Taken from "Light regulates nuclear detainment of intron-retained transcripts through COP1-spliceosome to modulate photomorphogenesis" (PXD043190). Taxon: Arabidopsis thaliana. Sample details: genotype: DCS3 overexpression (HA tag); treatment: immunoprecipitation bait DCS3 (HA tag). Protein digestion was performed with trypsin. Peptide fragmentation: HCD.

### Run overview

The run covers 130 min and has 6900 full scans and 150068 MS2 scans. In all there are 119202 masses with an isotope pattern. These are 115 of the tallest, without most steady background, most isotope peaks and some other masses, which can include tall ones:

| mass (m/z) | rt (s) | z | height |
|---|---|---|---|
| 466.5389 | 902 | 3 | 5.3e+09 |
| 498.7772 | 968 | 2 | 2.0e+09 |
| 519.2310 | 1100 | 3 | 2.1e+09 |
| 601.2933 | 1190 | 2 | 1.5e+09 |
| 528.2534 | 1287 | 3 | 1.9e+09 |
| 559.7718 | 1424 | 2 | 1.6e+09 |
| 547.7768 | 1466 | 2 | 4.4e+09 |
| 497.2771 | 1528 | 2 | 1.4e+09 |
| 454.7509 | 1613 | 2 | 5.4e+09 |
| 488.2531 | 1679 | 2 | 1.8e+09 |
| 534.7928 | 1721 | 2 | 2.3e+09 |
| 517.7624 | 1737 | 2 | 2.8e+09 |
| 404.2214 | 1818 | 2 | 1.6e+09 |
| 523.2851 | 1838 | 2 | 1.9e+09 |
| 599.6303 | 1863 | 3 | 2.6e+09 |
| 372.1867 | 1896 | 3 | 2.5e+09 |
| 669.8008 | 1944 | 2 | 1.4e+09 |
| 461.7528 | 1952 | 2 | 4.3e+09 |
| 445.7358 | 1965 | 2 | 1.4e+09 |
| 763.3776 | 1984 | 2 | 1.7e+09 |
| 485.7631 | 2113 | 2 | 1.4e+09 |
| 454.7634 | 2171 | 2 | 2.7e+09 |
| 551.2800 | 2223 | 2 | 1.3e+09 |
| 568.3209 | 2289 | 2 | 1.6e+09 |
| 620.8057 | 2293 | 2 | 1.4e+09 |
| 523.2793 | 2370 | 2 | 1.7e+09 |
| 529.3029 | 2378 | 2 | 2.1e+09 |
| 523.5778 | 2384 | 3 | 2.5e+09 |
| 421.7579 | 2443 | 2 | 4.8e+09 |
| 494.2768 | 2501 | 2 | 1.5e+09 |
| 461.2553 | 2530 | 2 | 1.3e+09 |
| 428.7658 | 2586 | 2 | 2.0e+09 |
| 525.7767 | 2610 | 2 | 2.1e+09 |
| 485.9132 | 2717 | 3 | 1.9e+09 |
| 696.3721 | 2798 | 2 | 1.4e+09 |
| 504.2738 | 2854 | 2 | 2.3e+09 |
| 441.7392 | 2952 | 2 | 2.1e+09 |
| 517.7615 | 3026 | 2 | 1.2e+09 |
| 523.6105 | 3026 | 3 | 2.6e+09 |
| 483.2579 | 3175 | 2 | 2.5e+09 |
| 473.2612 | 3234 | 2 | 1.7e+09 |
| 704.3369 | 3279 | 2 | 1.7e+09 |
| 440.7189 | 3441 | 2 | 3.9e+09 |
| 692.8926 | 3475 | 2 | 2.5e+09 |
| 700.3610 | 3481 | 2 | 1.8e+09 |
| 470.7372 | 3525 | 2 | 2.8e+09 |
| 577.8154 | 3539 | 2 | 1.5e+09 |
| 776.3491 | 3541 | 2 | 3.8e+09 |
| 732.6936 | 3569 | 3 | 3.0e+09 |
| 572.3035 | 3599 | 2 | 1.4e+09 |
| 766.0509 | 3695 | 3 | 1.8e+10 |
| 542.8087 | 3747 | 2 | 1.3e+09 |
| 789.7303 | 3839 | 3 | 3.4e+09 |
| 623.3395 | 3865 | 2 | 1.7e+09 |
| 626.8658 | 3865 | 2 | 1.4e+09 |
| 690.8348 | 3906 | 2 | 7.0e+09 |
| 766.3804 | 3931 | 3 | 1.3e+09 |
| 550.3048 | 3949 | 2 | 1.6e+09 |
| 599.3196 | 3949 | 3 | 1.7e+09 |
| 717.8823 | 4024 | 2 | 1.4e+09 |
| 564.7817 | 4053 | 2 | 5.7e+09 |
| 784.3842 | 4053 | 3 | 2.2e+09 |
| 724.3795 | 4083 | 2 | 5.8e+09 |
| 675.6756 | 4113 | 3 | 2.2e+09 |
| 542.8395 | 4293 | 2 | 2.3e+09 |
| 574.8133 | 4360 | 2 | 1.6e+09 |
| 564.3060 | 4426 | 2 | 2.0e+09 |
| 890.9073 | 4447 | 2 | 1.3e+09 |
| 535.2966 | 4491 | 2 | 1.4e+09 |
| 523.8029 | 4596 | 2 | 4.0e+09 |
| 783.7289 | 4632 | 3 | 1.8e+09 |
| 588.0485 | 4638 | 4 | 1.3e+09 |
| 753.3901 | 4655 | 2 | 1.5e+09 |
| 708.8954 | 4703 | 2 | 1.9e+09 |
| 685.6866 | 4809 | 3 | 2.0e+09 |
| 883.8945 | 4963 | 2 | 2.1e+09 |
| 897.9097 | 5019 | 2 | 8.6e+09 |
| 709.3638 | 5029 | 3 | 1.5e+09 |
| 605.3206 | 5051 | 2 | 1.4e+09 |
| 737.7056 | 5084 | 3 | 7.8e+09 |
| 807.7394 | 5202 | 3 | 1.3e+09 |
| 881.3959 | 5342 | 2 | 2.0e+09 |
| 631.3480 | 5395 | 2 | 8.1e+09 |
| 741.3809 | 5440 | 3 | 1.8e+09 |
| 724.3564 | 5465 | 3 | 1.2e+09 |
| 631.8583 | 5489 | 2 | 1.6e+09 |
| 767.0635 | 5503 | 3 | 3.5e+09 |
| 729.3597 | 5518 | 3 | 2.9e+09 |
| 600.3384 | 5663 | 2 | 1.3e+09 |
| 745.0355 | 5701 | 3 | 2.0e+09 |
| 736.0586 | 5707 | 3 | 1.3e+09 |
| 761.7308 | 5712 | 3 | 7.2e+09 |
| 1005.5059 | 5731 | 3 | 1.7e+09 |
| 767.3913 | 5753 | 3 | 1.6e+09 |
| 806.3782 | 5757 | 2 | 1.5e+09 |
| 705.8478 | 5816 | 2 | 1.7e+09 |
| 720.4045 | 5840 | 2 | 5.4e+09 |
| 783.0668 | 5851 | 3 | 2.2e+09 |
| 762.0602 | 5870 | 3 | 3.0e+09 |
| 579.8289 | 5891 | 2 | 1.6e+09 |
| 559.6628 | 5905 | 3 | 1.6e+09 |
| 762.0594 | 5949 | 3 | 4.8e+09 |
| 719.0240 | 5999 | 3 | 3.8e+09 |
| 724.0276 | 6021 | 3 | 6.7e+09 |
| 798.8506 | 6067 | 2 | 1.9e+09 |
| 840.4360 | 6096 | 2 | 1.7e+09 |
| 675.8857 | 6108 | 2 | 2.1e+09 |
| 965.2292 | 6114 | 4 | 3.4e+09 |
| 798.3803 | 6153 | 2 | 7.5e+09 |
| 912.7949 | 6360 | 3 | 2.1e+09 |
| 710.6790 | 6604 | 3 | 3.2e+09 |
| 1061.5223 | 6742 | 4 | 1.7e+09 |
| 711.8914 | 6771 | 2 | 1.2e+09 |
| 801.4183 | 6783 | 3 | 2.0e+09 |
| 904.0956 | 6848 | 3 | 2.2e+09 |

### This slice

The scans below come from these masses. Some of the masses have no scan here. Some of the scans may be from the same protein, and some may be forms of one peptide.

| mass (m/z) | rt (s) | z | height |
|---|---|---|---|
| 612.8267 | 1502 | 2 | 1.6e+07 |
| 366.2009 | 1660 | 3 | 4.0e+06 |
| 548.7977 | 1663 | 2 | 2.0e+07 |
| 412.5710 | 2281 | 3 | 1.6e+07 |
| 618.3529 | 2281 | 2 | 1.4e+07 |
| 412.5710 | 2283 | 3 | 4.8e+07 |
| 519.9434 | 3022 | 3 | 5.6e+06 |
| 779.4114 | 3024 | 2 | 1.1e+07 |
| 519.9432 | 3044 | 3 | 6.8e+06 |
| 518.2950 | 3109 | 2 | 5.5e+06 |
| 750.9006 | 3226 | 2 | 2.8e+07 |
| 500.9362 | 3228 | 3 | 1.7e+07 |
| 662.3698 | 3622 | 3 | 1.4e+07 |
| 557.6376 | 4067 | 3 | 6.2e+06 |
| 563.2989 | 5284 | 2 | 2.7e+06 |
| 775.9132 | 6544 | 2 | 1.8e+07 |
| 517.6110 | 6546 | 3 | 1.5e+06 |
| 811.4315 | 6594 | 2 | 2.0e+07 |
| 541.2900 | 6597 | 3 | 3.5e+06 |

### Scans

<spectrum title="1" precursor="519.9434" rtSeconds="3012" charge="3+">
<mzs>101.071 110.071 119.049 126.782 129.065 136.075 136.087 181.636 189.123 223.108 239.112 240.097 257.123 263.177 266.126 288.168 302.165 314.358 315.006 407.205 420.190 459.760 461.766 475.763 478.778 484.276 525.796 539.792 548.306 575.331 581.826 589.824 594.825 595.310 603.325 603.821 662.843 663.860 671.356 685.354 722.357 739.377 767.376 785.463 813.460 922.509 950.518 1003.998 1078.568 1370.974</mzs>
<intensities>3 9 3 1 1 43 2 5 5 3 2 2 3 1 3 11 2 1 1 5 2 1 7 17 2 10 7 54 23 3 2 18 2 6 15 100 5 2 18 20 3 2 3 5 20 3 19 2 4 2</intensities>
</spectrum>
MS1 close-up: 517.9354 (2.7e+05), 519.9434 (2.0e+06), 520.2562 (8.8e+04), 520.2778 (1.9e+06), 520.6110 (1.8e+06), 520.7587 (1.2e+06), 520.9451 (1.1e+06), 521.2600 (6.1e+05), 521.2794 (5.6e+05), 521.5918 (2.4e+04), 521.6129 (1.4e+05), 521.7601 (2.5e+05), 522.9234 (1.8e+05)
Sequences that fit:
* SYRPVPLHQQYIG (99%)
Peak identities: 101.071 [imm Q]; 110.071 [imm H]; 136.075 [imm Y]; 189.123 [y2]; 223.108 [a2]; 257.123 [internal-QQ]; 266.126 [internal-HQ]; 302.165 [b5²⁺]; 407.205 [b3]; 420.190 [internal-QQY]; 475.763 [b8²⁺]; 539.792 [b9²⁺]; 575.331 [a5]; 595.310 [b10-NH3²⁺]; 603.325 [b5]; 603.821 [b10²⁺]; 685.354 [b11²⁺]; 785.463 [a7]; 813.460 [b7]; 950.518 [b8]; 1078.568 [b9]

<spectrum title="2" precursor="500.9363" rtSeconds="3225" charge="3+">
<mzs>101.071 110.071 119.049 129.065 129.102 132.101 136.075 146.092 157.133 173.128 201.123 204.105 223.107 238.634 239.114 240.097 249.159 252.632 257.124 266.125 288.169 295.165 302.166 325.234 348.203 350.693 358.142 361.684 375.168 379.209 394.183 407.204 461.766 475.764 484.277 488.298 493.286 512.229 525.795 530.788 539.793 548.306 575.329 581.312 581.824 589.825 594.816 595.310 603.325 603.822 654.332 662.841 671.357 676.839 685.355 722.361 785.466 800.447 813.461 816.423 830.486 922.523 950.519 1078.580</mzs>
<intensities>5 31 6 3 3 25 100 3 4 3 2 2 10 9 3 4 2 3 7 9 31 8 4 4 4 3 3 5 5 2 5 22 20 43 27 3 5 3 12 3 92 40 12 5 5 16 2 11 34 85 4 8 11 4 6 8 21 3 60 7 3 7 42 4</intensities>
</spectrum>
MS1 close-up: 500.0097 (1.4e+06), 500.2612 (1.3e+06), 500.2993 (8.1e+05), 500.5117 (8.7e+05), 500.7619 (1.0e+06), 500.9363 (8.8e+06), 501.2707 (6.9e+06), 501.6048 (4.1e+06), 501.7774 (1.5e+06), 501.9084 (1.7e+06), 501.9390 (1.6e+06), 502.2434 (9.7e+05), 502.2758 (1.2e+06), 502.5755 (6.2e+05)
Compared with scan 1, this peptide measures about 57.02 Da lighter. The peaks in common include scan 1's b5²⁺, b7, b8, b8²⁺, b9, b9²⁺, b10²⁺ and b11²⁺. Moved by the same mass: that scan's y2 to 132.101 (y1 here).
Sequences that fit:
* SYRPVPLHQQYI (99%)
Peak identities: 101.071 [imm Q]; 110.071 [imm H]; 132.101 [y1]; 136.075 [imm Y]; 204.105 [b3²⁺]; 223.107 [a2]; 252.632 [b4²⁺]; 257.124 [internal-QQ]; 266.125 [internal-HQ]; 295.165 [y2]; 302.166 [b5²⁺]; 348.203 [internal-PLH]; 350.693 [b6²⁺]; 379.209 [a3]; 394.183 [internal-HQQ]; 407.204 [b3]; 475.764 [b8²⁺]; 530.788 [b9-H2O²⁺]; 539.793 [b9²⁺]; 575.329 [a5]; 594.816 [b10-H2O²⁺]; 595.310 [b10-NH3²⁺]; 603.325 [b5]; 603.822 [b10²⁺]; 676.839 [b11-NH3²⁺]; 685.355 [b11²⁺]; 785.466 [a7]; 813.461 [b7]; 922.523 [a8]; 950.519 [b8]; 1078.580 [b9]

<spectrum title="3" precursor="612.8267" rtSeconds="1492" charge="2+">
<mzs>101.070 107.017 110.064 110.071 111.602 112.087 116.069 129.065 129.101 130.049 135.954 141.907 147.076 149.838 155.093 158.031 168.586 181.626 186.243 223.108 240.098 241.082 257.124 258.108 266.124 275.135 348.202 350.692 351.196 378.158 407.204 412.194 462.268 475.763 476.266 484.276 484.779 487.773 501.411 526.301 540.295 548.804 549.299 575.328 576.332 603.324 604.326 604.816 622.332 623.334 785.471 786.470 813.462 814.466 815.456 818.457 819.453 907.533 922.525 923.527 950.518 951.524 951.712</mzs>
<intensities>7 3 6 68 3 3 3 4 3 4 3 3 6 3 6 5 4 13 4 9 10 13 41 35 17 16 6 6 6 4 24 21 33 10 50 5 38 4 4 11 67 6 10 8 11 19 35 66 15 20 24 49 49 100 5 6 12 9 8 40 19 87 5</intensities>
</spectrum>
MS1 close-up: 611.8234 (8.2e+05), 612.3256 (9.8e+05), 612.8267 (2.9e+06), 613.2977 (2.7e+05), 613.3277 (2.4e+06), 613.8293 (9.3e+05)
Against scan 2, the neutral mass is about 276.15 Da lighter. Shared peaks include scan 2's b3, b5, b6²⁺, b7, b8 and b8²⁺.
Sequences that fit:
* SYRPVPLHQQ (99%)
Peak identities: 101.070 [imm Q]; 110.071 [imm H]; 112.087 [imm R-NH3]; 129.065 [y1-H2O]; 130.049 [y1-NH3]; 147.076 [y1]; 223.108 [a2]; 257.124 [y2-H2O]; 258.108 [y2-NH3]; 275.135 [y2]; 348.202 [internal-PLH]; 350.692 [b6²⁺]; 407.204 [b3]; 412.194 [y3]; 475.763 [b8²⁺]; 575.328 [a5]; 603.324 [b5]; 622.332 [y5]; 785.471 [a7]; 813.462 [b7]; 818.457 [y7]; 922.525 [a8]; 950.518 [b8]

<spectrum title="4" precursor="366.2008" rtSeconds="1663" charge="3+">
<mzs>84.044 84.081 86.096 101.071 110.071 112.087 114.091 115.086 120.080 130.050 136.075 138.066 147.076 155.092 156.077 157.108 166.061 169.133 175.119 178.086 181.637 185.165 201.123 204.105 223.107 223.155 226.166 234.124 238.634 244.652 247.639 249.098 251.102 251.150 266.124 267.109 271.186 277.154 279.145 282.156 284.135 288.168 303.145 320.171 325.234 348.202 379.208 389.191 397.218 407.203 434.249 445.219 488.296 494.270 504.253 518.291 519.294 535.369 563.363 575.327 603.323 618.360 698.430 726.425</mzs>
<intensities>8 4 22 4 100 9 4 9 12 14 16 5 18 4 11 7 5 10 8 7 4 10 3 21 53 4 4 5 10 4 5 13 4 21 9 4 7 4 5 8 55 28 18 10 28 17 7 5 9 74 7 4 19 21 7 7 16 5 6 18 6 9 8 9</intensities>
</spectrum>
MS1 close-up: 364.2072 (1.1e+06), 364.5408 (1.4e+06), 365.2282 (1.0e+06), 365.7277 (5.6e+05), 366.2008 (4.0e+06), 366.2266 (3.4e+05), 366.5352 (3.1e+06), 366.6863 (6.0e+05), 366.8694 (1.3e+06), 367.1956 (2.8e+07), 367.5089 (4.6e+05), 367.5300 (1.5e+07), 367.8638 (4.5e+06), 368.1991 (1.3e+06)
Compared with scan 3, this peptide measures about 128.06 Da lighter. Recurring here: scan 3's b3, b5 and y1. Moved by the same mass: that scan's y3 to 284.135 (y2 here), y5 to 494.270 (y4 here).
Sequences that fit:
* SYRPVPLHQ (99%)
Peak identities: 84.044 [imm Q-NH3]; 86.096 [imm L/I]; 101.071 [imm Q]; 110.071 [imm H]; 112.087 [imm R-NH3]; 130.050 [y1-NH3]; 136.075 [imm Y]; 147.076 [y1]; 204.105 [b3²⁺]; 223.107 [a2]; 223.155 [internal-LH-CO]; 247.639 [y4²⁺]; 251.102 [b2]; 251.150 [internal-LH]; 266.124 [y2-H2O]; 267.109 [y2-NH3]; 284.135 [y2]; 320.171 [internal-YR]; 348.202 [internal-PLH]; 379.208 [a3]; 389.191 [b3-H2O]; 397.218 [y3]; 407.203 [b3]; 494.270 [y4]; 504.253 [b4]; 575.327 [a5]; 603.323 [b5]

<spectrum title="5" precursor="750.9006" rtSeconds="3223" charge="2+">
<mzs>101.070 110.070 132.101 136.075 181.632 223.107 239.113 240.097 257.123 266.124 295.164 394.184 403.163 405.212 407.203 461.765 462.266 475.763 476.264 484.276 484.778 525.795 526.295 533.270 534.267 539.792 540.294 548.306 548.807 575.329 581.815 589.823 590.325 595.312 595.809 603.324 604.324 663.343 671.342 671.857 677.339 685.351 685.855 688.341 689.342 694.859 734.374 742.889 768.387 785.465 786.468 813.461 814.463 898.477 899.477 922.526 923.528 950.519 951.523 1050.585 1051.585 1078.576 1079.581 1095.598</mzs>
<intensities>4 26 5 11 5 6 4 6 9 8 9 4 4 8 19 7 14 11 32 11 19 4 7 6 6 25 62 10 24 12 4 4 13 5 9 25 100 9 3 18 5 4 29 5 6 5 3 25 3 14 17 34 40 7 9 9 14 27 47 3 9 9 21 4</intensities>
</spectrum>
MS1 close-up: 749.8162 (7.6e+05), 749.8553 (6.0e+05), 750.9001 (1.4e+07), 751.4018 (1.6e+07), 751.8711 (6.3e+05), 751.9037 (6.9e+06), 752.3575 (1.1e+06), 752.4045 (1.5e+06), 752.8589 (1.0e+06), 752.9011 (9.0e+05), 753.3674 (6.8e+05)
The same neutral mass as scan 2, in a different charge state and at about the same time. Shared peaks include scan 2's b7, b8, b8²⁺, b9, b9²⁺, b11²⁺, y1 and y2.
Sequences that fit:
* SYRPVPLHQQYI (99%)
Peak identities: 101.070 [imm Q]; 110.070 [imm H]; 132.101 [y1]; 136.075 [imm Y]; 223.107 [a2]; 295.164 [y2]; 394.184 [internal-HQQ]; 405.212 [y3-H2O]; 407.203 [b3]; 475.763 [b8²⁺]; 533.270 [y4-H2O]; 539.792 [b9²⁺]; 575.329 [a5]; 595.312 [b10-NH3²⁺]; 603.324 [b5]; 685.351 [b11²⁺]; 688.341 [y5]; 785.465 [a7]; 813.461 [b7]; 898.477 [y7]; 922.526 [a8]; 950.519 [b8]; 1050.585 [a9]; 1078.576 [b9]

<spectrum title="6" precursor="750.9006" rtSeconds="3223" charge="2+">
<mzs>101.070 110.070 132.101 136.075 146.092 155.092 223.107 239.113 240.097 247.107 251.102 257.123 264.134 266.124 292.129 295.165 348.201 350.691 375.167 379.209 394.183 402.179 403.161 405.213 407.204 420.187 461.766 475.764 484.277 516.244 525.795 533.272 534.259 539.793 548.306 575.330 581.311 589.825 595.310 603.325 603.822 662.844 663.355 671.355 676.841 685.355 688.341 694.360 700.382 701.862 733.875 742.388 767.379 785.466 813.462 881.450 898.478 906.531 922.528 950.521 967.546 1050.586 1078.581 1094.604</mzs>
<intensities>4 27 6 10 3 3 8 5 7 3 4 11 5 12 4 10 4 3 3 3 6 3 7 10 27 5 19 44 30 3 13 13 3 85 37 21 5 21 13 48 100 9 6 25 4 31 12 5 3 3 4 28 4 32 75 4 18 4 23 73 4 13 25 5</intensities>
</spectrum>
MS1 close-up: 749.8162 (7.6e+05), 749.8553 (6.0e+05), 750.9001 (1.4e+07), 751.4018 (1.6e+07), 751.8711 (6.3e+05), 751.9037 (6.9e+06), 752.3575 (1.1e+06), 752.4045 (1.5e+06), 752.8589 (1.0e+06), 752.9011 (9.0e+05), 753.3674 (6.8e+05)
The same precursor as scan 5 and at about the same time. Shared peaks include that scan's b8²⁺, b9, b9²⁺, b11²⁺, y1, y2, y5 and y7.
Sequences that fit:
* SYRPVPLHQQYI (99%)
Peak identities: 101.070 [imm Q]; 110.070 [imm H]; 132.101 [y1]; 136.075 [imm Y]; 223.107 [a2]; 251.102 [b2]; 257.123 [internal-QQ]; 264.134 [internal-QY-CO]; 266.124 [internal-HQ]; 292.129 [internal-QY]; 295.165 [y2]; 348.201 [internal-PLH]; 350.691 [b6²⁺]; 379.209 [a3]; 394.183 [internal-HQQ]; 405.213 [y3-H2O]; 407.204 [b3]; 420.187 [internal-QQY]; 475.764 [b8²⁺]; 533.272 [y4-H2O]; 534.259 [y4-NH3]; 539.793 [b9²⁺]; 575.330 [a5]; 595.310 [b10-NH3²⁺]; 603.325 [b5]; 603.822 [b10²⁺]; 676.841 [b11-NH3²⁺]; 685.355 [b11²⁺]; 688.341 [y5]; 700.382 [b6]; 742.388 [parent-NH3²⁺]; 767.379 [internal-PLHQQY]; 785.466 [a7]; 813.462 [b7]; 881.450 [y7-NH3]; 898.478 [y7]; 922.528 [a8]; 950.521 [b8]; 1050.586 [a9]; 1078.581 [b9]; 1094.604 [y9]

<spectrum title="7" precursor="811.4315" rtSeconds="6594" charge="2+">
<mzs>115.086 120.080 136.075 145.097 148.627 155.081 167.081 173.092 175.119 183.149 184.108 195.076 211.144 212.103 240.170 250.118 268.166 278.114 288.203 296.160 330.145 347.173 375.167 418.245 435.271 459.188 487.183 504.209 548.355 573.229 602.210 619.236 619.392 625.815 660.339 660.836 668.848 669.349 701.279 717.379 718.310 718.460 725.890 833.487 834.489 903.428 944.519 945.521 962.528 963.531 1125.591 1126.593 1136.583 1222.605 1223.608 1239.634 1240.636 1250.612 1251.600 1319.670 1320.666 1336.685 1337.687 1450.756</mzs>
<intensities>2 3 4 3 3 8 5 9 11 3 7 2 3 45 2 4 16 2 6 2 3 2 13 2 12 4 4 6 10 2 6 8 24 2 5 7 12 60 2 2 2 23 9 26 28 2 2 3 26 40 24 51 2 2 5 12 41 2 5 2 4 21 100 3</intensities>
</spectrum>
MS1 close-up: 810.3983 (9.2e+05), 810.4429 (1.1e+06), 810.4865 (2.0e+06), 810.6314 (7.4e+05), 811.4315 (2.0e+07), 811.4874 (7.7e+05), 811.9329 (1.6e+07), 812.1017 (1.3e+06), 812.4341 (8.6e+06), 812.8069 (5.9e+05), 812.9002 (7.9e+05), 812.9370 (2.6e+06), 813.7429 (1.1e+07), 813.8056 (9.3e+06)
Sequences that fit:
* ATLPNYEDVALFLR (99%)
Peak identities: 120.080 [imm F]; 136.075 [imm Y]; 145.097 [a2]; 155.081 [b2-H2O]; 173.092 [b2]; 175.119 [y1]; 268.166 [b3-H2O]; 288.203 [y2]; 375.167 [internal-PNY]; 418.245 [y3-NH3]; 435.271 [y3]; 504.209 [internal-PNYE]; 548.355 [y4]; 619.236 [internal-PNYED]; 619.392 [y5]; 660.339 [b6]; 668.848 [y11²⁺]; 718.460 [y6]; 833.487 [y7]; 944.519 [y8-H2O]; 962.528 [y8]; 1125.591 [y9]; 1222.605 [y10-NH3]; 1239.634 [y10]; 1319.670 [y11-NH3]; 1336.685 [y11]

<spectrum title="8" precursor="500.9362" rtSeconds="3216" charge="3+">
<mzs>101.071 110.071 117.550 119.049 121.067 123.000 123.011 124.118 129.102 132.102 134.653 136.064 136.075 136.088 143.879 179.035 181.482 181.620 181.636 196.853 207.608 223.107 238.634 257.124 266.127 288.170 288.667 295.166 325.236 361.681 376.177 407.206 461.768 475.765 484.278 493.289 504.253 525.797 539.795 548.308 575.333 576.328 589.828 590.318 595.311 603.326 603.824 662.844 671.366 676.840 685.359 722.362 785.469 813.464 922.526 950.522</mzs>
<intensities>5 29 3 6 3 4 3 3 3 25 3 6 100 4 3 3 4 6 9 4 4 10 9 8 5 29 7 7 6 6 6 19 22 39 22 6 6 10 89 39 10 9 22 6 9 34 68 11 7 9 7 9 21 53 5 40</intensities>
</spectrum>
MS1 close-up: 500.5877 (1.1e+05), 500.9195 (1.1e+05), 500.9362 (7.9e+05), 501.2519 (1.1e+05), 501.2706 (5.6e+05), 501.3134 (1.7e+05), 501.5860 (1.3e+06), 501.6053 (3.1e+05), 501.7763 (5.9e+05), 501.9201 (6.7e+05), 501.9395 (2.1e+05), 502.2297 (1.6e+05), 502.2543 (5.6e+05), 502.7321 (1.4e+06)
Same neutral mass as scan 5, at another charge and at about the same time. The peaks in common include that scan's b5, b7, b8, b8²⁺, b9²⁺, b11²⁺, y1 and y2.
Sequences that fit:
* SYRPVPLHQQYI (99%)
Peak identities: 101.071 [imm Q]; 110.071 [imm H]; 132.102 [y1]; 136.075 [imm Y]; 223.107 [a2]; 257.124 [internal-QQ]; 266.127 [internal-HQ]; 295.166 [y2]; 407.206 [b3]; 475.765 [b8²⁺]; 504.253 [b4]; 539.795 [b9²⁺]; 575.333 [a5]; 595.311 [b10-NH3²⁺]; 603.326 [b5]; 603.824 [b10²⁺]; 676.840 [b11-NH3²⁺]; 685.359 [b11²⁺]; 785.469 [a7]; 813.464 [b7]; 922.526 [a8]; 950.522 [b8]

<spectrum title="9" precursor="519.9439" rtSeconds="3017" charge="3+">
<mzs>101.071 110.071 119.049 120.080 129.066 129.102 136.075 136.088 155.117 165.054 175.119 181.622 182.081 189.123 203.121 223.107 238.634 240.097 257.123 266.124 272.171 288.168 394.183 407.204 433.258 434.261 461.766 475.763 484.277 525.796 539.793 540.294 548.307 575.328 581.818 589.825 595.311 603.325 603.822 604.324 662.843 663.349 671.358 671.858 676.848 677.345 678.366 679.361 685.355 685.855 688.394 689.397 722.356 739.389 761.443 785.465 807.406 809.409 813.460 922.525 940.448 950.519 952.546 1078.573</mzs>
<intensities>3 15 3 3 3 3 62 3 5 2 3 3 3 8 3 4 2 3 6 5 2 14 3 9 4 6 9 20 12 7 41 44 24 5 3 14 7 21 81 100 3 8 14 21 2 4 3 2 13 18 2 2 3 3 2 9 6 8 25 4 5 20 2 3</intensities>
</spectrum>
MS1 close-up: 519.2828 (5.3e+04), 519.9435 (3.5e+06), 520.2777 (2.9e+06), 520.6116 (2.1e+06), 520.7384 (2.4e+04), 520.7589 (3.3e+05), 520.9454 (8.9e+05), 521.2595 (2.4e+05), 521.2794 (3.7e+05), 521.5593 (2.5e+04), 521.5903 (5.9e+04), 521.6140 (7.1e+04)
The same precursor as scan 1 and at about the same time. Shared peaks include scan 1's b7, b8, b8²⁺, b9, b9²⁺, b10²⁺, b11²⁺ and y2.
Sequences that fit:
* SYRPVPLHQQYIG (99%)
Peak identities: 101.071 [imm Q]; 110.071 [imm H]; 136.075 [imm Y]; 189.123 [y2]; 223.107 [a2]; 257.123 [internal-QQ]; 266.124 [internal-HQ]; 394.183 [internal-HQQ]; 407.204 [b3]; 475.763 [b8²⁺]; 539.793 [b9²⁺]; 540.294 [b9²⁺ M+1]; 575.328 [a5]; 595.311 [b10-NH3²⁺]; 603.325 [b5]; 603.822 [b10²⁺]; 604.324 [internal-PLHQQ]; 685.355 [b11²⁺]; 685.855 [b11²⁺ M+1]; 785.465 [a7]; 813.460 [b7]; 922.525 [a8]; 950.519 [b8]; 1078.573 [b9]

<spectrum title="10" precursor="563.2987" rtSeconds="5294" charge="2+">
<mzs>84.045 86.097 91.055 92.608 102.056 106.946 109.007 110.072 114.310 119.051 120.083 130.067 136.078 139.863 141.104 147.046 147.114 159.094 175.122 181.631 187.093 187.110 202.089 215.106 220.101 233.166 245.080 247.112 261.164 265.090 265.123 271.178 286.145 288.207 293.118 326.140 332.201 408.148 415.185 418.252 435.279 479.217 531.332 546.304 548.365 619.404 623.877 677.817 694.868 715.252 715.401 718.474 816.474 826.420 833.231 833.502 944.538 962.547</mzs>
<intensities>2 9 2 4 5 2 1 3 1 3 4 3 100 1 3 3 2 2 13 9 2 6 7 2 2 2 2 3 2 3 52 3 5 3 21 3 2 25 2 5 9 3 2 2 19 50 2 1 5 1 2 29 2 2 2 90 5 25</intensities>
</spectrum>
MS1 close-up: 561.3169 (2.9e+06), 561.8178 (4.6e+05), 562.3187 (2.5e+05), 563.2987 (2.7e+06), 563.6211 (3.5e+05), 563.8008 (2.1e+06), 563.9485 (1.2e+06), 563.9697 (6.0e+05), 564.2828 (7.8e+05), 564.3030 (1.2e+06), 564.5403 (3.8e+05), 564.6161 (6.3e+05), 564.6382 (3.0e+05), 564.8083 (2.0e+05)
Compared with scan 7, this peptide measures about 496.27 Da lighter. Recurring here: that scan's y1, y2, y3, y4, y5, y6, y7 and y8.
Sequences that fit:
* YEDVALFLR (99%)
Peak identities: 84.045 [imm E-H2O]; 86.097 [imm L/I]; 102.056 [imm E]; 120.083 [imm F]; 136.078 [imm Y]; 175.122 [y1]; 187.110 [internal-DV-CO]; 215.106 [internal-DV]; 245.080 [internal-ED]; 261.164 [internal-LF]; 265.123 [a2]; 271.178 [y2-NH3]; 286.145 [internal-DVA]; 288.207 [y2]; 293.118 [b2]; 332.201 [internal-ALF]; 408.148 [b3]; 418.252 [y3-NH3]; 435.279 [y3]; 548.365 [y4]; 619.404 [y5]; 718.474 [y6]; 816.474 [y7-NH3]; 833.502 [y7]; 944.538 [y8-H2O]; 962.547 [y8]

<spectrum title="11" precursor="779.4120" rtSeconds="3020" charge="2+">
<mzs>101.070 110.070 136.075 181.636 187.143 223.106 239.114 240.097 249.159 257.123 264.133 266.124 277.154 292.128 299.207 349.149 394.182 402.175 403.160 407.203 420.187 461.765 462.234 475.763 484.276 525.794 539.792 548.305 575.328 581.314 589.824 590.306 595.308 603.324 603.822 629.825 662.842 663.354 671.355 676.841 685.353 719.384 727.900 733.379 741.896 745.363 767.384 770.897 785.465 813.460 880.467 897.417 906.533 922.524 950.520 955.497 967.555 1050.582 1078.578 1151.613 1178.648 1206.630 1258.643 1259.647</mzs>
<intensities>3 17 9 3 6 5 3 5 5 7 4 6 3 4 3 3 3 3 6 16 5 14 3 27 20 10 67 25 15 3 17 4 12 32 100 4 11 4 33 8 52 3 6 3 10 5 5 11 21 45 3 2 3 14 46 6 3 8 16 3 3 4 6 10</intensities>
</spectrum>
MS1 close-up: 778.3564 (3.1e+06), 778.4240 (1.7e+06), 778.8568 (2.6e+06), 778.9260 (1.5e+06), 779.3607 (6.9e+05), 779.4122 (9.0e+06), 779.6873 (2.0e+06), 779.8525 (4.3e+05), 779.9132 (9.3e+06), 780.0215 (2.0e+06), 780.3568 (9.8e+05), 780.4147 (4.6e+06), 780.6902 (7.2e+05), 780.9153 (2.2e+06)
Same neutral mass as scan 9, in a different charge state and at about the same time. Recurring here: scan 9's b5, b7, b8, b8²⁺, b9, b9²⁺, b10²⁺ and b11²⁺.
Sequences that fit:
* SYRPVPLHQQYIG (99%)
Peak identities: 101.070 [imm Q]; 110.070 [imm H]; 136.075 [imm Y]; 223.106 [a2]; 249.159 [internal-YI-CO]; 257.123 [internal-QQ]; 264.133 [internal-QY-CO]; 266.124 [internal-HQ]; 277.154 [internal-YI]; 292.128 [internal-QY]; 394.182 [internal-HQQ]; 407.203 [b3]; 420.187 [internal-QQY]; 462.234 [y4-H2O]; 475.763 [b8²⁺]; 539.792 [b9²⁺]; 575.328 [a5]; 595.308 [b10-NH3²⁺]; 603.324 [b5]; 603.822 [b10²⁺]; 676.841 [b11-NH3²⁺]; 685.353 [b11²⁺]; 733.379 [b12-NH3²⁺]; 741.896 [b12²⁺]; 745.363 [y6]; 767.384 [internal-PLHQQY]; 770.897 [parent-NH3²⁺]; 785.465 [a7]; 813.460 [b7]; 922.524 [a8]; 950.520 [b8]; 955.497 [y8]; 1050.582 [a9]; 1078.578 [b9]; 1151.613 [y10]; 1178.648 [a10]; 1206.630 [b10]

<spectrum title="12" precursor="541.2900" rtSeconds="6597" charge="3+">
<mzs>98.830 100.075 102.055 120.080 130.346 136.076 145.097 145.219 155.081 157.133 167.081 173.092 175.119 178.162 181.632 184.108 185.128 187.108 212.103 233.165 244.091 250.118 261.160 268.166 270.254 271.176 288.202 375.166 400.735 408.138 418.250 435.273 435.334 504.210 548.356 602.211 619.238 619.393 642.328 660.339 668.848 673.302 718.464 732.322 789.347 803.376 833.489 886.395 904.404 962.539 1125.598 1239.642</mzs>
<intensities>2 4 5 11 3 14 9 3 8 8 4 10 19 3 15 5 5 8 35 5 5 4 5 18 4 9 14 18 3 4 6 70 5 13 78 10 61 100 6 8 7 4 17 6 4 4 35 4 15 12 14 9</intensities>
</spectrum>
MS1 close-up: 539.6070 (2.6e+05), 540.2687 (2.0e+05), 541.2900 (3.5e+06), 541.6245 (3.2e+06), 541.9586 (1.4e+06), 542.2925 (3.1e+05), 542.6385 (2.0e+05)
Same neutral mass as scan 7, at another charge and at about the same time. The peaks in common include scan 7's y4, y5, y6, y7, y8, y9, y10 and y11²⁺.
Sequences that fit:
* ATLPNYEDVALFLR (99%)
Peak identities: 102.055 [imm E]; 120.080 [imm F]; 136.076 [imm Y]; 145.097 [a2]; 155.081 [b2-H2O]; 157.133 [internal-AL-CO]; 173.092 [b2]; 175.119 [y1]; 184.108 [internal-PN-CO]; 185.128 [internal-AL]; 212.103 [internal-PN]; 233.165 [internal-LF-CO]; 261.160 [internal-LF]; 268.166 [b3-H2O]; 271.176 [y2-NH3]; 288.202 [y2]; 375.166 [internal-PNY]; 408.138 [internal-YED]; 418.250 [y3-NH3]; 435.273 [y3]; 504.210 [internal-PNYE]; 548.356 [y4]; 619.238 [internal-PNYED]; 619.393 [y5]; 642.328 [b6-H2O]; 660.339 [b6]; 668.848 [y11²⁺]; 718.464 [y6]; 833.489 [y7]; 886.395 [b8-H2O]; 904.404 [b8]; 962.539 [y8]; 1125.598 [y9]; 1239.642 [y10]

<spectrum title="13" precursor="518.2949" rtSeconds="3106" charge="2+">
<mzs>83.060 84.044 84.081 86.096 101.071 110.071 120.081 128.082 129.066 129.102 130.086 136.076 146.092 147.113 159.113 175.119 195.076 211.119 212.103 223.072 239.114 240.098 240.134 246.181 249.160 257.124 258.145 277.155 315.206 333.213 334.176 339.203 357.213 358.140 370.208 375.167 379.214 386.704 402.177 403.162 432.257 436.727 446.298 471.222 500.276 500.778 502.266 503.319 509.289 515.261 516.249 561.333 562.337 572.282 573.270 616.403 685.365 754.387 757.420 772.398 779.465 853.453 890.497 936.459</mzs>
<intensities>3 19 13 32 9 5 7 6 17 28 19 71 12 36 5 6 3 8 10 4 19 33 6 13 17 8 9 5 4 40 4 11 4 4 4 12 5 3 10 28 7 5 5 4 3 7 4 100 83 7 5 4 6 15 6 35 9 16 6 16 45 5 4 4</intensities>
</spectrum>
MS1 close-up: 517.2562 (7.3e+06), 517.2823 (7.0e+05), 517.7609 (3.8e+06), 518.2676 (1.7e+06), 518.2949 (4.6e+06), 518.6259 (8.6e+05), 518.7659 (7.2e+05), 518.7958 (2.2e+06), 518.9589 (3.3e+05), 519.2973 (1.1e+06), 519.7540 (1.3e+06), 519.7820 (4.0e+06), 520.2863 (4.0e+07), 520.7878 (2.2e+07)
Sequences that fit:
* QQYIGISVK (99%)
Peak identities: 84.044 [imm Q-NH3]; 84.081 [imm K-NH3]; 86.096 [imm L/I]; 101.071 [a1]; 129.102 [y1-H2O]; 130.086 [y1-NH3]; 136.076 [imm Y]; 147.113 [y1]; 239.114 [b2-H2O]; 240.098 [b2-NH3]; 240.134 [internal-GIS-H2O]; 246.181 [y2]; 249.160 [internal-YI-CO]; 257.124 [b2]; 258.145 [internal-GIS]; 277.155 [internal-YI]; 315.206 [y3-H2O]; 333.213 [y3]; 334.176 [internal-YIG]; 357.213 [internal-GISV]; 402.177 [b3-H2O]; 403.162 [b3-NH3]; 446.298 [y4]; 503.319 [y5]; 509.289 [parent-H2O²⁺]; 515.261 [b4-H2O]; 516.249 [b4-NH3]; 572.282 [b5-H2O]; 573.270 [b5-NH3]; 616.403 [y6]; 685.365 [b6-H2O]; 772.398 [b7-H2O]; 779.465 [y7]; 890.497 [y8-NH3]

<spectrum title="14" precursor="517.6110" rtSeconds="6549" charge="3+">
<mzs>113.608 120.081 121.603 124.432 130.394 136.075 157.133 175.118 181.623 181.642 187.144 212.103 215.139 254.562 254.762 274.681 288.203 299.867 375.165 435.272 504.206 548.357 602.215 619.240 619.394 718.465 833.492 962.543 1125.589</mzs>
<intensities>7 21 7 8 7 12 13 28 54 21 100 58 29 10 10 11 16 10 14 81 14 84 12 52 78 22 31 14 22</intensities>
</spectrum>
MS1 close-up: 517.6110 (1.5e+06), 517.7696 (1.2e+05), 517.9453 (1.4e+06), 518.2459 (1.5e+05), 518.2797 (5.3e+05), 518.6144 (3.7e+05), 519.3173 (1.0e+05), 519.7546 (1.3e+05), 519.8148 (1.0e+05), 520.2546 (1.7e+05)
Against scan 12, this peptide measures about 71.04 Da lighter. Shared peaks include that scan's y2, y3, y4, y5, y6, y7, y8 and y9.
Sequences that fit:
* TLPNYEDVALFLR (99%)
Peak identities: 120.081 [imm F]; 136.075 [imm Y]; 175.118 [y1]; 187.144 [a2]; 212.103 [internal-PN]; 215.139 [b2]; 274.681 [y4²⁺]; 288.203 [y2]; 375.165 [internal-PNY]; 435.272 [y3]; 504.206 [internal-PNYE]; 548.357 [y4]; 619.240 [internal-PNYED]; 619.394 [y5]; 718.465 [y6]; 833.492 [y7]; 962.543 [y8]; 1125.589 [y9]

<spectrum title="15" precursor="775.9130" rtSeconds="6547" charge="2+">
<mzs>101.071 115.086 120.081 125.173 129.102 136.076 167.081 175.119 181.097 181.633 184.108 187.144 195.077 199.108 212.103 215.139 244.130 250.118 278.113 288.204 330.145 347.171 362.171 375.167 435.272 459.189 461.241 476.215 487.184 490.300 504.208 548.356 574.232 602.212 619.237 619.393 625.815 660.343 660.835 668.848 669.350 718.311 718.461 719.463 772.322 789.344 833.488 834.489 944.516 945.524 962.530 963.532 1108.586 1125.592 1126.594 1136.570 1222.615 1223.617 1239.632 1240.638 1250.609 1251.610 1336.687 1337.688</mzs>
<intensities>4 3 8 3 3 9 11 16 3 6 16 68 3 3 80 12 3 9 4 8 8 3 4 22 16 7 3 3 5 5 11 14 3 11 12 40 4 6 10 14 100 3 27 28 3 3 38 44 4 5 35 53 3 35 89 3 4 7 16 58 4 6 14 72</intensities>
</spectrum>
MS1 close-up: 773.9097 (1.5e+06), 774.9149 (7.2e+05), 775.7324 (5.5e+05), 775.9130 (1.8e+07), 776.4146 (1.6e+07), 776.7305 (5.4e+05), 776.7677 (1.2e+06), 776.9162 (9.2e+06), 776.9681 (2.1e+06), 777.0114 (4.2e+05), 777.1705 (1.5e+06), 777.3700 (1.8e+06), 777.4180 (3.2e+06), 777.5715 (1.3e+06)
The same neutral mass as scan 14, at another charge and at about the same time. The peaks in common include scan 14's y2, y3, y4, y5, y6, y7, y8 and y9.
Sequences that fit:
* TLPNYEDVALFLR (99%)
Peak identities: 120.081 [imm F]; 136.076 [imm Y]; 175.119 [y1]; 187.144 [a2]; 215.139 [b2]; 288.204 [y2]; 375.167 [internal-PNY]; 435.272 [y3]; 504.208 [internal-PNYE]; 548.356 [y4]; 619.237 [internal-PNYED]; 619.393 [y5]; 668.848 [y11²⁺]; 718.461 [y6]; 833.488 [y7]; 944.516 [y8-H2O]; 962.530 [y8]; 1125.592 [y9]; 1222.615 [y10-NH3]; 1239.632 [y10]; 1336.687 [y11]

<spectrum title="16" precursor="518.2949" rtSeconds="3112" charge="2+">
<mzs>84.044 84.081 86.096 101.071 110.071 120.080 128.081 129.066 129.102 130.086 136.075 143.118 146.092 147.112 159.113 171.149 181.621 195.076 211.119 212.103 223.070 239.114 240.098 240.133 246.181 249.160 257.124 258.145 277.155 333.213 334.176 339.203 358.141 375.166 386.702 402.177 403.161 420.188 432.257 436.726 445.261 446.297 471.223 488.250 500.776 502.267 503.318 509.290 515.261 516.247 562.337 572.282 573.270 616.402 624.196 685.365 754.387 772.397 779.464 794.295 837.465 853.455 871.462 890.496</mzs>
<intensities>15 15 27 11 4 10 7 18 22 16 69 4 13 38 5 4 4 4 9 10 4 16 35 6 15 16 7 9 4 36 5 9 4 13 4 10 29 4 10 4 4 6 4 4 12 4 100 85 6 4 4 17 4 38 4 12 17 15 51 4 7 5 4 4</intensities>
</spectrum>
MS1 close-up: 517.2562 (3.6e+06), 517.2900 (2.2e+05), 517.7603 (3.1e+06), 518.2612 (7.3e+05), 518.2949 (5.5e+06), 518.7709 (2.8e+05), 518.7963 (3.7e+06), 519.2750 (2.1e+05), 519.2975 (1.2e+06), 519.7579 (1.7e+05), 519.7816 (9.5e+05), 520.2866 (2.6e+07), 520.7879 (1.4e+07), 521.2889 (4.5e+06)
Same precursor as scan 13 and at about the same time. The peaks in common include scan 13's b2, y1, y2, y3, y4, y5, y6 and y7.
Sequences that fit:
* QQYIGISVK (99%)
Peak identities: 84.044 [imm Q-NH3]; 84.081 [imm K-NH3]; 86.096 [imm L/I]; 101.071 [a1]; 129.102 [y1-H2O]; 130.086 [y1-NH3]; 136.075 [imm Y]; 147.112 [y1]; 239.114 [b2-H2O]; 240.098 [b2-NH3]; 240.133 [internal-GIS-H2O]; 246.181 [y2]; 249.160 [internal-YI-CO]; 257.124 [b2]; 258.145 [internal-GIS]; 277.155 [internal-YI]; 333.213 [y3]; 334.176 [internal-YIG]; 402.177 [b3-H2O]; 403.161 [b3-NH3]; 420.188 [b3]; 445.261 [y8-H2O²⁺]; 446.297 [y4]; 503.318 [y5]; 509.290 [parent-H2O²⁺]; 515.261 [b4-H2O]; 516.247 [b4-NH3]; 572.282 [b5-H2O]; 573.270 [b5-NH3]; 616.402 [y6]; 685.365 [b6-H2O]; 772.397 [b7-H2O]; 779.464 [y7]; 871.462 [b8-H2O]; 890.496 [y8-NH3]

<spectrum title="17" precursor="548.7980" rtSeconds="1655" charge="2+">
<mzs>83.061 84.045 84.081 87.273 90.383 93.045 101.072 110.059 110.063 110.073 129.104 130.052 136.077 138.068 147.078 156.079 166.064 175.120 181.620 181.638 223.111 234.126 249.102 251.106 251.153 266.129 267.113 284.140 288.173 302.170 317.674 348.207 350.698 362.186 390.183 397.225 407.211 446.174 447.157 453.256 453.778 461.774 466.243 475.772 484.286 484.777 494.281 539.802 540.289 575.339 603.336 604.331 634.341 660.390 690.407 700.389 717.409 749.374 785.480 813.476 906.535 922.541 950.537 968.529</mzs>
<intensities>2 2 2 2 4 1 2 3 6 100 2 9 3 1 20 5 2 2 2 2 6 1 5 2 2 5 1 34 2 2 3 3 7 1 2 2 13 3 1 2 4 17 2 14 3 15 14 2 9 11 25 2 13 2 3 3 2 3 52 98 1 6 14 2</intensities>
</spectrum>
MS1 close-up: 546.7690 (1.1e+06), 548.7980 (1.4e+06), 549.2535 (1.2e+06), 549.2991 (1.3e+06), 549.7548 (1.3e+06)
Same neutral mass as scan 4, at another charge and at about the same time. The peaks in common include scan 4's b2, b3, b5, y1, y2, y3 and y4.
Sequences that fit:
* SYRPVPLHQ (99%)
Peak identities: 84.045 [imm Q-NH3]; 101.072 [imm Q]; 110.073 [imm H]; 130.052 [y1-NH3]; 136.077 [imm Y]; 147.078 [y1]; 223.111 [a2]; 251.106 [b2]; 251.153 [internal-LH]; 266.129 [y2-H2O]; 267.113 [y2-NH3]; 284.140 [y2]; 302.170 [b5²⁺]; 348.207 [internal-PLH]; 350.698 [b6²⁺]; 390.183 [b3-NH3]; 397.225 [y3]; 407.211 [b3]; 475.772 [b8²⁺]; 494.281 [y4]; 539.802 [parent-H2O²⁺]; 540.289 [parent-NH3²⁺]; 575.339 [a5]; 603.336 [b5]; 690.407 [y6]; 700.389 [b6]; 785.480 [a7]; 813.476 [b7]; 922.541 [a8]; 950.537 [b8]

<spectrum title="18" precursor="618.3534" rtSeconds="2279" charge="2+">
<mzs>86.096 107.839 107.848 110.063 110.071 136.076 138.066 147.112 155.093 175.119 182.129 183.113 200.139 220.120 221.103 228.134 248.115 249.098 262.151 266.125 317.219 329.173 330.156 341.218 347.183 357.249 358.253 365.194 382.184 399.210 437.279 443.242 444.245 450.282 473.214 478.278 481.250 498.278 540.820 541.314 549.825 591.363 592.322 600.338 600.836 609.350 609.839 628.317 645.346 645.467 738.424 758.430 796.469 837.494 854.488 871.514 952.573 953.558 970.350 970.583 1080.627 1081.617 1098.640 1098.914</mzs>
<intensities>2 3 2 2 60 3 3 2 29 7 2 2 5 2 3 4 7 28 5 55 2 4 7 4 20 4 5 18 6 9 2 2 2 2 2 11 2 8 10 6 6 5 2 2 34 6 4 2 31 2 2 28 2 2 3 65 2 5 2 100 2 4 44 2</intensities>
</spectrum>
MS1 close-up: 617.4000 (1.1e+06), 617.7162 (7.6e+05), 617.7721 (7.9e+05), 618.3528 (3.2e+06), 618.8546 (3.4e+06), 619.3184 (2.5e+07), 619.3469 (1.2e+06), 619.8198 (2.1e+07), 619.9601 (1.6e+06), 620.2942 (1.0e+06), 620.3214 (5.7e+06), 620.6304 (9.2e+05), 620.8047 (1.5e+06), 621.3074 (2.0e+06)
Sequences that fit:
* HQVLIFVHSR (99%)
Peak identities: 86.096 [imm L/I]; 110.071 [imm H]; 175.119 [y1]; 200.139 [internal-QV-CO]; 228.134 [internal-QV]; 248.115 [b2-H2O]; 249.098 [b2-NH3]; 262.151 [y2]; 266.125 [b2]; 341.218 [internal-QVL]; 347.183 [b3-H2O]; 365.194 [b3]; 382.184 [y3-NH3]; 399.210 [y3]; 450.282 [a4]; 478.278 [b4]; 481.250 [y4-NH3]; 498.278 [y4]; 540.820 [y9-H2O²⁺]; 541.314 [y9-NH3²⁺]; 549.825 [y9²⁺]; 591.363 [b5]; 609.350 [parent-H2O²⁺]; 609.839 [parent-NH3²⁺]; 628.317 [y5-NH3]; 645.346 [y5]; 738.424 [b6]; 758.430 [y6]; 837.494 [b7]; 854.488 [y7-NH3]; 871.514 [y7]; 952.573 [y8-H2O]; 953.558 [y8-NH3]; 970.583 [y8]; 1080.627 [y9-H2O]; 1081.617 [y9-NH3]; 1098.640 [y9]

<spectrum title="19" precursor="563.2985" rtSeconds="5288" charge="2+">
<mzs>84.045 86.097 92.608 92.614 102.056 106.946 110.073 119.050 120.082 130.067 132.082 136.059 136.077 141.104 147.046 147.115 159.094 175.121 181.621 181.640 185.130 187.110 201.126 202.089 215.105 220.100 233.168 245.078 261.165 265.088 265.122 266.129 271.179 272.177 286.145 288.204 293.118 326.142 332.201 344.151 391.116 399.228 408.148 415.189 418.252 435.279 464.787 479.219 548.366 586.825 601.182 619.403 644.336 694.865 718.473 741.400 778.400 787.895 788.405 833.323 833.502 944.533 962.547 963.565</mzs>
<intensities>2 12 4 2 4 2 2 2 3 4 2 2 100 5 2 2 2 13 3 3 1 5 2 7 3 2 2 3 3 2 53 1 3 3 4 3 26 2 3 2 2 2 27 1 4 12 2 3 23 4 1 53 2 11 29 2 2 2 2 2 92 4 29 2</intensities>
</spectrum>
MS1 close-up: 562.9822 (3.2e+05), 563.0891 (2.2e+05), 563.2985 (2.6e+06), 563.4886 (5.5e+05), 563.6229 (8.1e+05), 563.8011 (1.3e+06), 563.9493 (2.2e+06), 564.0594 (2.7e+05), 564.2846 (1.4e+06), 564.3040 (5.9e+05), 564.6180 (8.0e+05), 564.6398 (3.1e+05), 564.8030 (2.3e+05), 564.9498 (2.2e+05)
The same precursor as scan 10 and at about the same time. Recurring here: scan 10's b3, y1, y3, y4, y5, y6, y7 and y8.
Sequences that fit:
* YEDVALFLR (99%)
Peak identities: 84.045 [imm E-H2O]; 86.097 [imm L/I]; 102.056 [imm E]; 120.082 [imm F]; 136.077 [imm Y]; 175.121 [y1]; 185.130 [internal-AL]; 187.110 [internal-DV-CO]; 215.105 [internal-DV]; 233.168 [internal-LF-CO]; 261.165 [internal-LF]; 265.122 [a2]; 271.179 [y2-NH3]; 286.145 [internal-DVA]; 293.118 [b2]; 326.142 [internal-EDV-H2O]; 332.201 [internal-ALF]; 344.151 [internal-EDV]; 399.228 [internal-DVAL]; 408.148 [b3]; 415.189 [internal-EDVA]; 418.252 [y3-NH3]; 435.279 [y3]; 548.366 [y4]; 619.403 [y5]; 718.473 [y6]; 833.502 [y7]; 944.533 [y8-H2O]; 962.547 [y8]

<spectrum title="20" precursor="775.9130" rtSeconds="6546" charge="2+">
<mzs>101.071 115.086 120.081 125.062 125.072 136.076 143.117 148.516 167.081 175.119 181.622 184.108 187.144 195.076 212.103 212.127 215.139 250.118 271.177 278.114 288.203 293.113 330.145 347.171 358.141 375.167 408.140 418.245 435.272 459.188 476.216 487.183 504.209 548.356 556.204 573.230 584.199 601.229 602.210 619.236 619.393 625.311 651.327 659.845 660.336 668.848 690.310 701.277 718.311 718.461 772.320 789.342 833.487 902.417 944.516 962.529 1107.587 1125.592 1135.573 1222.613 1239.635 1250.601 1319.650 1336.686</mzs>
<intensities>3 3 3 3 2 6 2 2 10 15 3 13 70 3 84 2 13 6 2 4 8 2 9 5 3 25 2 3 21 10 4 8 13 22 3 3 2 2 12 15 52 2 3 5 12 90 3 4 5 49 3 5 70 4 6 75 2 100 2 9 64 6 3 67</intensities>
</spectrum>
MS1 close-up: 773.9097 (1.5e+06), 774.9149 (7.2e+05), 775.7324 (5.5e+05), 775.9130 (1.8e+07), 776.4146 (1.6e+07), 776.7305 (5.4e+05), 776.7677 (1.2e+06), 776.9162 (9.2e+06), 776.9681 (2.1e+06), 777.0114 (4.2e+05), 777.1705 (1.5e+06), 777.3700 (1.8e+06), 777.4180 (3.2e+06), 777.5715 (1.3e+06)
Same precursor as scan 15 and at about the same time. The peaks in common include scan 15's y5, y6, y7, y8, y9, y10, y11 and y11²⁺.
Sequences that fit:
* TLPNYEDVALFLR (99%)
Peak identities: 120.081 [imm F]; 136.076 [imm Y]; 175.119 [y1]; 184.108 [internal-PN-CO]; 187.144 [a2]; 212.103 [internal-PN]; 215.139 [b2]; 250.118 [internal-NY-CO]; 271.177 [y2-NH3]; 278.114 [internal-NY]; 288.203 [y2]; 293.113 [internal-YE]; 375.167 [internal-PNY]; 408.140 [internal-YED]; 418.245 [y3-NH3]; 435.272 [y3]; 504.209 [internal-PNYE]; 548.356 [y4]; 619.236 [internal-PNYED]; 619.393 [y5]; 659.845 [y11-H2O²⁺]; 660.336 [y11-NH3²⁺]; 668.848 [y11²⁺]; 718.461 [y6]; 833.487 [y7]; 944.516 [y8-H2O]; 962.529 [y8]; 1107.587 [y9-H2O]; 1125.592 [y9]; 1222.613 [y10-NH3]; 1239.635 [y10]; 1336.686 [y11]

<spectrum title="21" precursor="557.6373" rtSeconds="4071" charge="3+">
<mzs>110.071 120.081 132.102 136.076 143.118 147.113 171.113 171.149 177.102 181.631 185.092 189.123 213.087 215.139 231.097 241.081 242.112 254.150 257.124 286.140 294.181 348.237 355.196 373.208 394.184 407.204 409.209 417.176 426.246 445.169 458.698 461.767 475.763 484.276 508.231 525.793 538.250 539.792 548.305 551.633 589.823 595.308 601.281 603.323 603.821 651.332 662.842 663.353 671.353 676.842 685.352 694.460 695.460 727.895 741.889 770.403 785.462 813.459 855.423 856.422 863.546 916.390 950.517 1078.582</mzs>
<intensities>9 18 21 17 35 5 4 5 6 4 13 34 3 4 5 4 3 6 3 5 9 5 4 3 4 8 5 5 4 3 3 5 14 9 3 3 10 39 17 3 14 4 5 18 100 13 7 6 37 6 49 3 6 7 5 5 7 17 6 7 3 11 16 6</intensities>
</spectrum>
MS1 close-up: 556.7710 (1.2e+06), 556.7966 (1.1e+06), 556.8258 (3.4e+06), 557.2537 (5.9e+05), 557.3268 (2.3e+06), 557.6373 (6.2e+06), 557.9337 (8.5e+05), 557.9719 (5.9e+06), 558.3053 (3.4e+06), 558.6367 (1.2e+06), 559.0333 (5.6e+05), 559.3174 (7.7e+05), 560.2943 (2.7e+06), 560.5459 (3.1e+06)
Compared with scan 9, the neutral mass is about 113.08 Da heavier. The peaks in common include that scan's b5, b7, b8, b8²⁺, b9, b9²⁺, b10²⁺ and b11²⁺.
Sequences that fit:
* SYRPVPLHQQYIGI (99%)
Peak identities: 110.071 [imm H]; 132.102 [y1]; 136.076 [imm Y]; 171.113 [y2-H2O]; 189.123 [y2]; 257.124 [internal-QQ]; 294.181 [internal-PVP]; 394.184 [internal-HQQ]; 407.204 [b3]; 475.763 [b8²⁺]; 539.792 [b9²⁺]; 551.633 [parent-H2O³⁺]; 595.308 [b10-NH3²⁺]; 603.323 [b5]; 603.821 [b10²⁺]; 676.842 [b11-NH3²⁺]; 685.352 [b11²⁺]; 741.889 [b12²⁺]; 770.403 [b13²⁺]; 785.462 [a7]; 813.459 [b7]; 950.517 [b8]; 1078.582 [b9]

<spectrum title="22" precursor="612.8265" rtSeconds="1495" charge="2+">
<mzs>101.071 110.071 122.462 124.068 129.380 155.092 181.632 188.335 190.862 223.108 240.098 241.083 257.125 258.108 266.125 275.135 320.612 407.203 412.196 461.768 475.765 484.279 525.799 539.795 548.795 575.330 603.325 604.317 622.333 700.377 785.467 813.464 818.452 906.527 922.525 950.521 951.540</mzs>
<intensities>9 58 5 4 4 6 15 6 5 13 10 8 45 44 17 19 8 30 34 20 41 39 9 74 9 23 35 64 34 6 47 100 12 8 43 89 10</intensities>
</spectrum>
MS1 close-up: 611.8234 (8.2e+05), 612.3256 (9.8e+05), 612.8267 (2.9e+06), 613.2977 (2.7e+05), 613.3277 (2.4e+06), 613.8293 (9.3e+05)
Same precursor as scan 3 and at about the same time. The peaks in common include that scan's b5, b7, b8, b8²⁺, y2, y3, y5 and y7.
Sequences that fit:
* SYRPVPLHQQ (99%)
Peak identities: 101.071 [imm Q]; 110.071 [imm H]; 223.108 [a2]; 257.125 [y2-H2O]; 258.108 [y2-NH3]; 266.125 [internal-HQ]; 275.135 [y2]; 407.203 [b3]; 412.196 [y3]; 475.765 [b8²⁺]; 539.795 [b9²⁺]; 575.330 [a5]; 603.325 [b5]; 604.317 [parent-NH3²⁺]; 622.333 [y5]; 700.377 [b6]; 785.467 [a7]; 813.464 [b7]; 818.452 [y7]; 922.525 [a8]; 950.521 [b8]

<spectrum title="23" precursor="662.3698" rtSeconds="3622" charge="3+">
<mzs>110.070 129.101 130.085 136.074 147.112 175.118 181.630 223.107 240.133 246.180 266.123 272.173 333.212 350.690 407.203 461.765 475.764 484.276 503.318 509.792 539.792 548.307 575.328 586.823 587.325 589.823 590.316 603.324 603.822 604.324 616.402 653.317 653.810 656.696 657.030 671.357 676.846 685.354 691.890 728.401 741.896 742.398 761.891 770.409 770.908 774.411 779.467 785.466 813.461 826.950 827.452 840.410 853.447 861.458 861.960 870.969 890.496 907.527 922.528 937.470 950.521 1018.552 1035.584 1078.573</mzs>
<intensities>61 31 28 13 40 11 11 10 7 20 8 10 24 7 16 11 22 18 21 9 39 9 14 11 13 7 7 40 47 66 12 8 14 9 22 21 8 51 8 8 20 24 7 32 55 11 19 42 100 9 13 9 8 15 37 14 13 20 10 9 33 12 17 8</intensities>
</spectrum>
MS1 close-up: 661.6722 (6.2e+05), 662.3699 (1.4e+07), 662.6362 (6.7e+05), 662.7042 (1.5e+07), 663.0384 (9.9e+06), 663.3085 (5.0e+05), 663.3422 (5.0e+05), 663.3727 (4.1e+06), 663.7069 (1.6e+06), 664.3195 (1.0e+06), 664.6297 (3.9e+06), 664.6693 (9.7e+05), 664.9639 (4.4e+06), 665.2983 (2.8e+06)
Against scan 21, the neutral mass is about 314.20 Da heavier. Recurring here: scan 21's b8, b8²⁺, b9, b9²⁺, b10²⁺, b11²⁺, b12²⁺ and b13²⁺. Shifted by that mass: that scan's y2 to 503.318 (y5 here).
Sequences that fit:
* SYRPVPLHQQYIGISVK (99%)
Peak identities: 110.070 [imm H]; 129.101 [y1-H2O]; 130.085 [y1-NH3]; 136.074 [imm Y]; 147.112 [y1]; 223.107 [a2]; 246.180 [y2]; 266.123 [internal-HQ]; 333.212 [y3]; 350.690 [b6²⁺]; 407.203 [b3]; 475.764 [b8²⁺]; 503.318 [y5]; 539.792 [b9²⁺]; 575.328 [a5]; 586.823 [y10²⁺]; 587.325 [y10²⁺ M+1]; 603.324 [b5]; 603.822 [b10²⁺]; 604.324 [internal-PLHQQ]; 616.402 [y6]; 656.696 [parent-NH3³⁺]; 676.846 [b11-NH3²⁺]; 685.354 [b11²⁺]; 691.890 [y12²⁺]; 741.896 [b12²⁺]; 742.398 [b12²⁺ M+1]; 761.891 [b13-NH3²⁺]; 770.409 [b13²⁺]; 770.908 [b13²⁺ M+1]; 779.467 [y7]; 785.466 [a7]; 813.461 [b7]; 826.950 [b14²⁺]; 827.452 [b14²⁺ M+1]; 861.458 [b15-H2O²⁺]; 861.960 [b15-NH3²⁺]; 890.496 [y8-NH3]; 907.527 [y8]; 922.528 [a8]; 950.521 [b8]; 1018.552 [y9-NH3]; 1035.584 [y9]; 1078.573 [b9]

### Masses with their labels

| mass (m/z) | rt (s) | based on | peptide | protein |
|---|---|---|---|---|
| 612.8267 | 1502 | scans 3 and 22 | SYRPVPLHQQ | BRR2A |
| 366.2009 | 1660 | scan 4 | SYRPVPLHQ | BRR2A |
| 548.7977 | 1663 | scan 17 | SYRPVPLHQ | BRR2A |
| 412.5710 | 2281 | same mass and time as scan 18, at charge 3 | HQVLIFVHSR | BRR2A (or a close relative) |
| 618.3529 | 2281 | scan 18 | HQVLIFVHSR | BRR2A (or a close relative) |
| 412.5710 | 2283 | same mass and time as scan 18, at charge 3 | HQVLIFVHSR | BRR2A (or a close relative) |
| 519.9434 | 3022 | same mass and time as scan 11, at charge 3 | SYRPVPLHQQYIG | BRR2A |
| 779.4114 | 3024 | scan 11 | SYRPVPLHQQYIG | BRR2A |
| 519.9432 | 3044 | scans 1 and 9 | SYRPVPLHQQYIG | BRR2A |
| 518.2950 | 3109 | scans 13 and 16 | QQYIGISVK | BRR2A |
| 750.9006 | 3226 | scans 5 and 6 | SYRPVPLHQQYI | BRR2A |
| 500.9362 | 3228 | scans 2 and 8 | SYRPVPLHQQYI | BRR2A |
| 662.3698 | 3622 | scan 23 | SYRPVPLHQQYIGISVK | BRR2A |
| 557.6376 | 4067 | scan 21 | SYRPVPLHQQYIGI | BRR2A |
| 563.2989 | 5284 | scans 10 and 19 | YEDVALFLR | BRR2A |
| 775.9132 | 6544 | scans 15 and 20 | TLPNYEDVALFLR | BRR2A |
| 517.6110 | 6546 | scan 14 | TLPNYEDVALFLR | BRR2A |
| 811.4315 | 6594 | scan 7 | ATLPNYEDVALFLR | BRR2A |
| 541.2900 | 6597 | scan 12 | ATLPNYEDVALFLR | BRR2A |

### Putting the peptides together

- Scans 1, 2, 3, 4, 5, 6, 7, 8, 9, 10, 11, 12, 13, 14, 15, 16, 17, 18, 19, 20, 21, 22 and 23: 11 peptides of DExH-box ATP-dependent RNA helicase DExH12 (BRR2A, Q9SYP1). These scans cover residues 677-690, 703-719 and 743-752 of its 2171 residues. 1 of the peptides could also come from a close relative.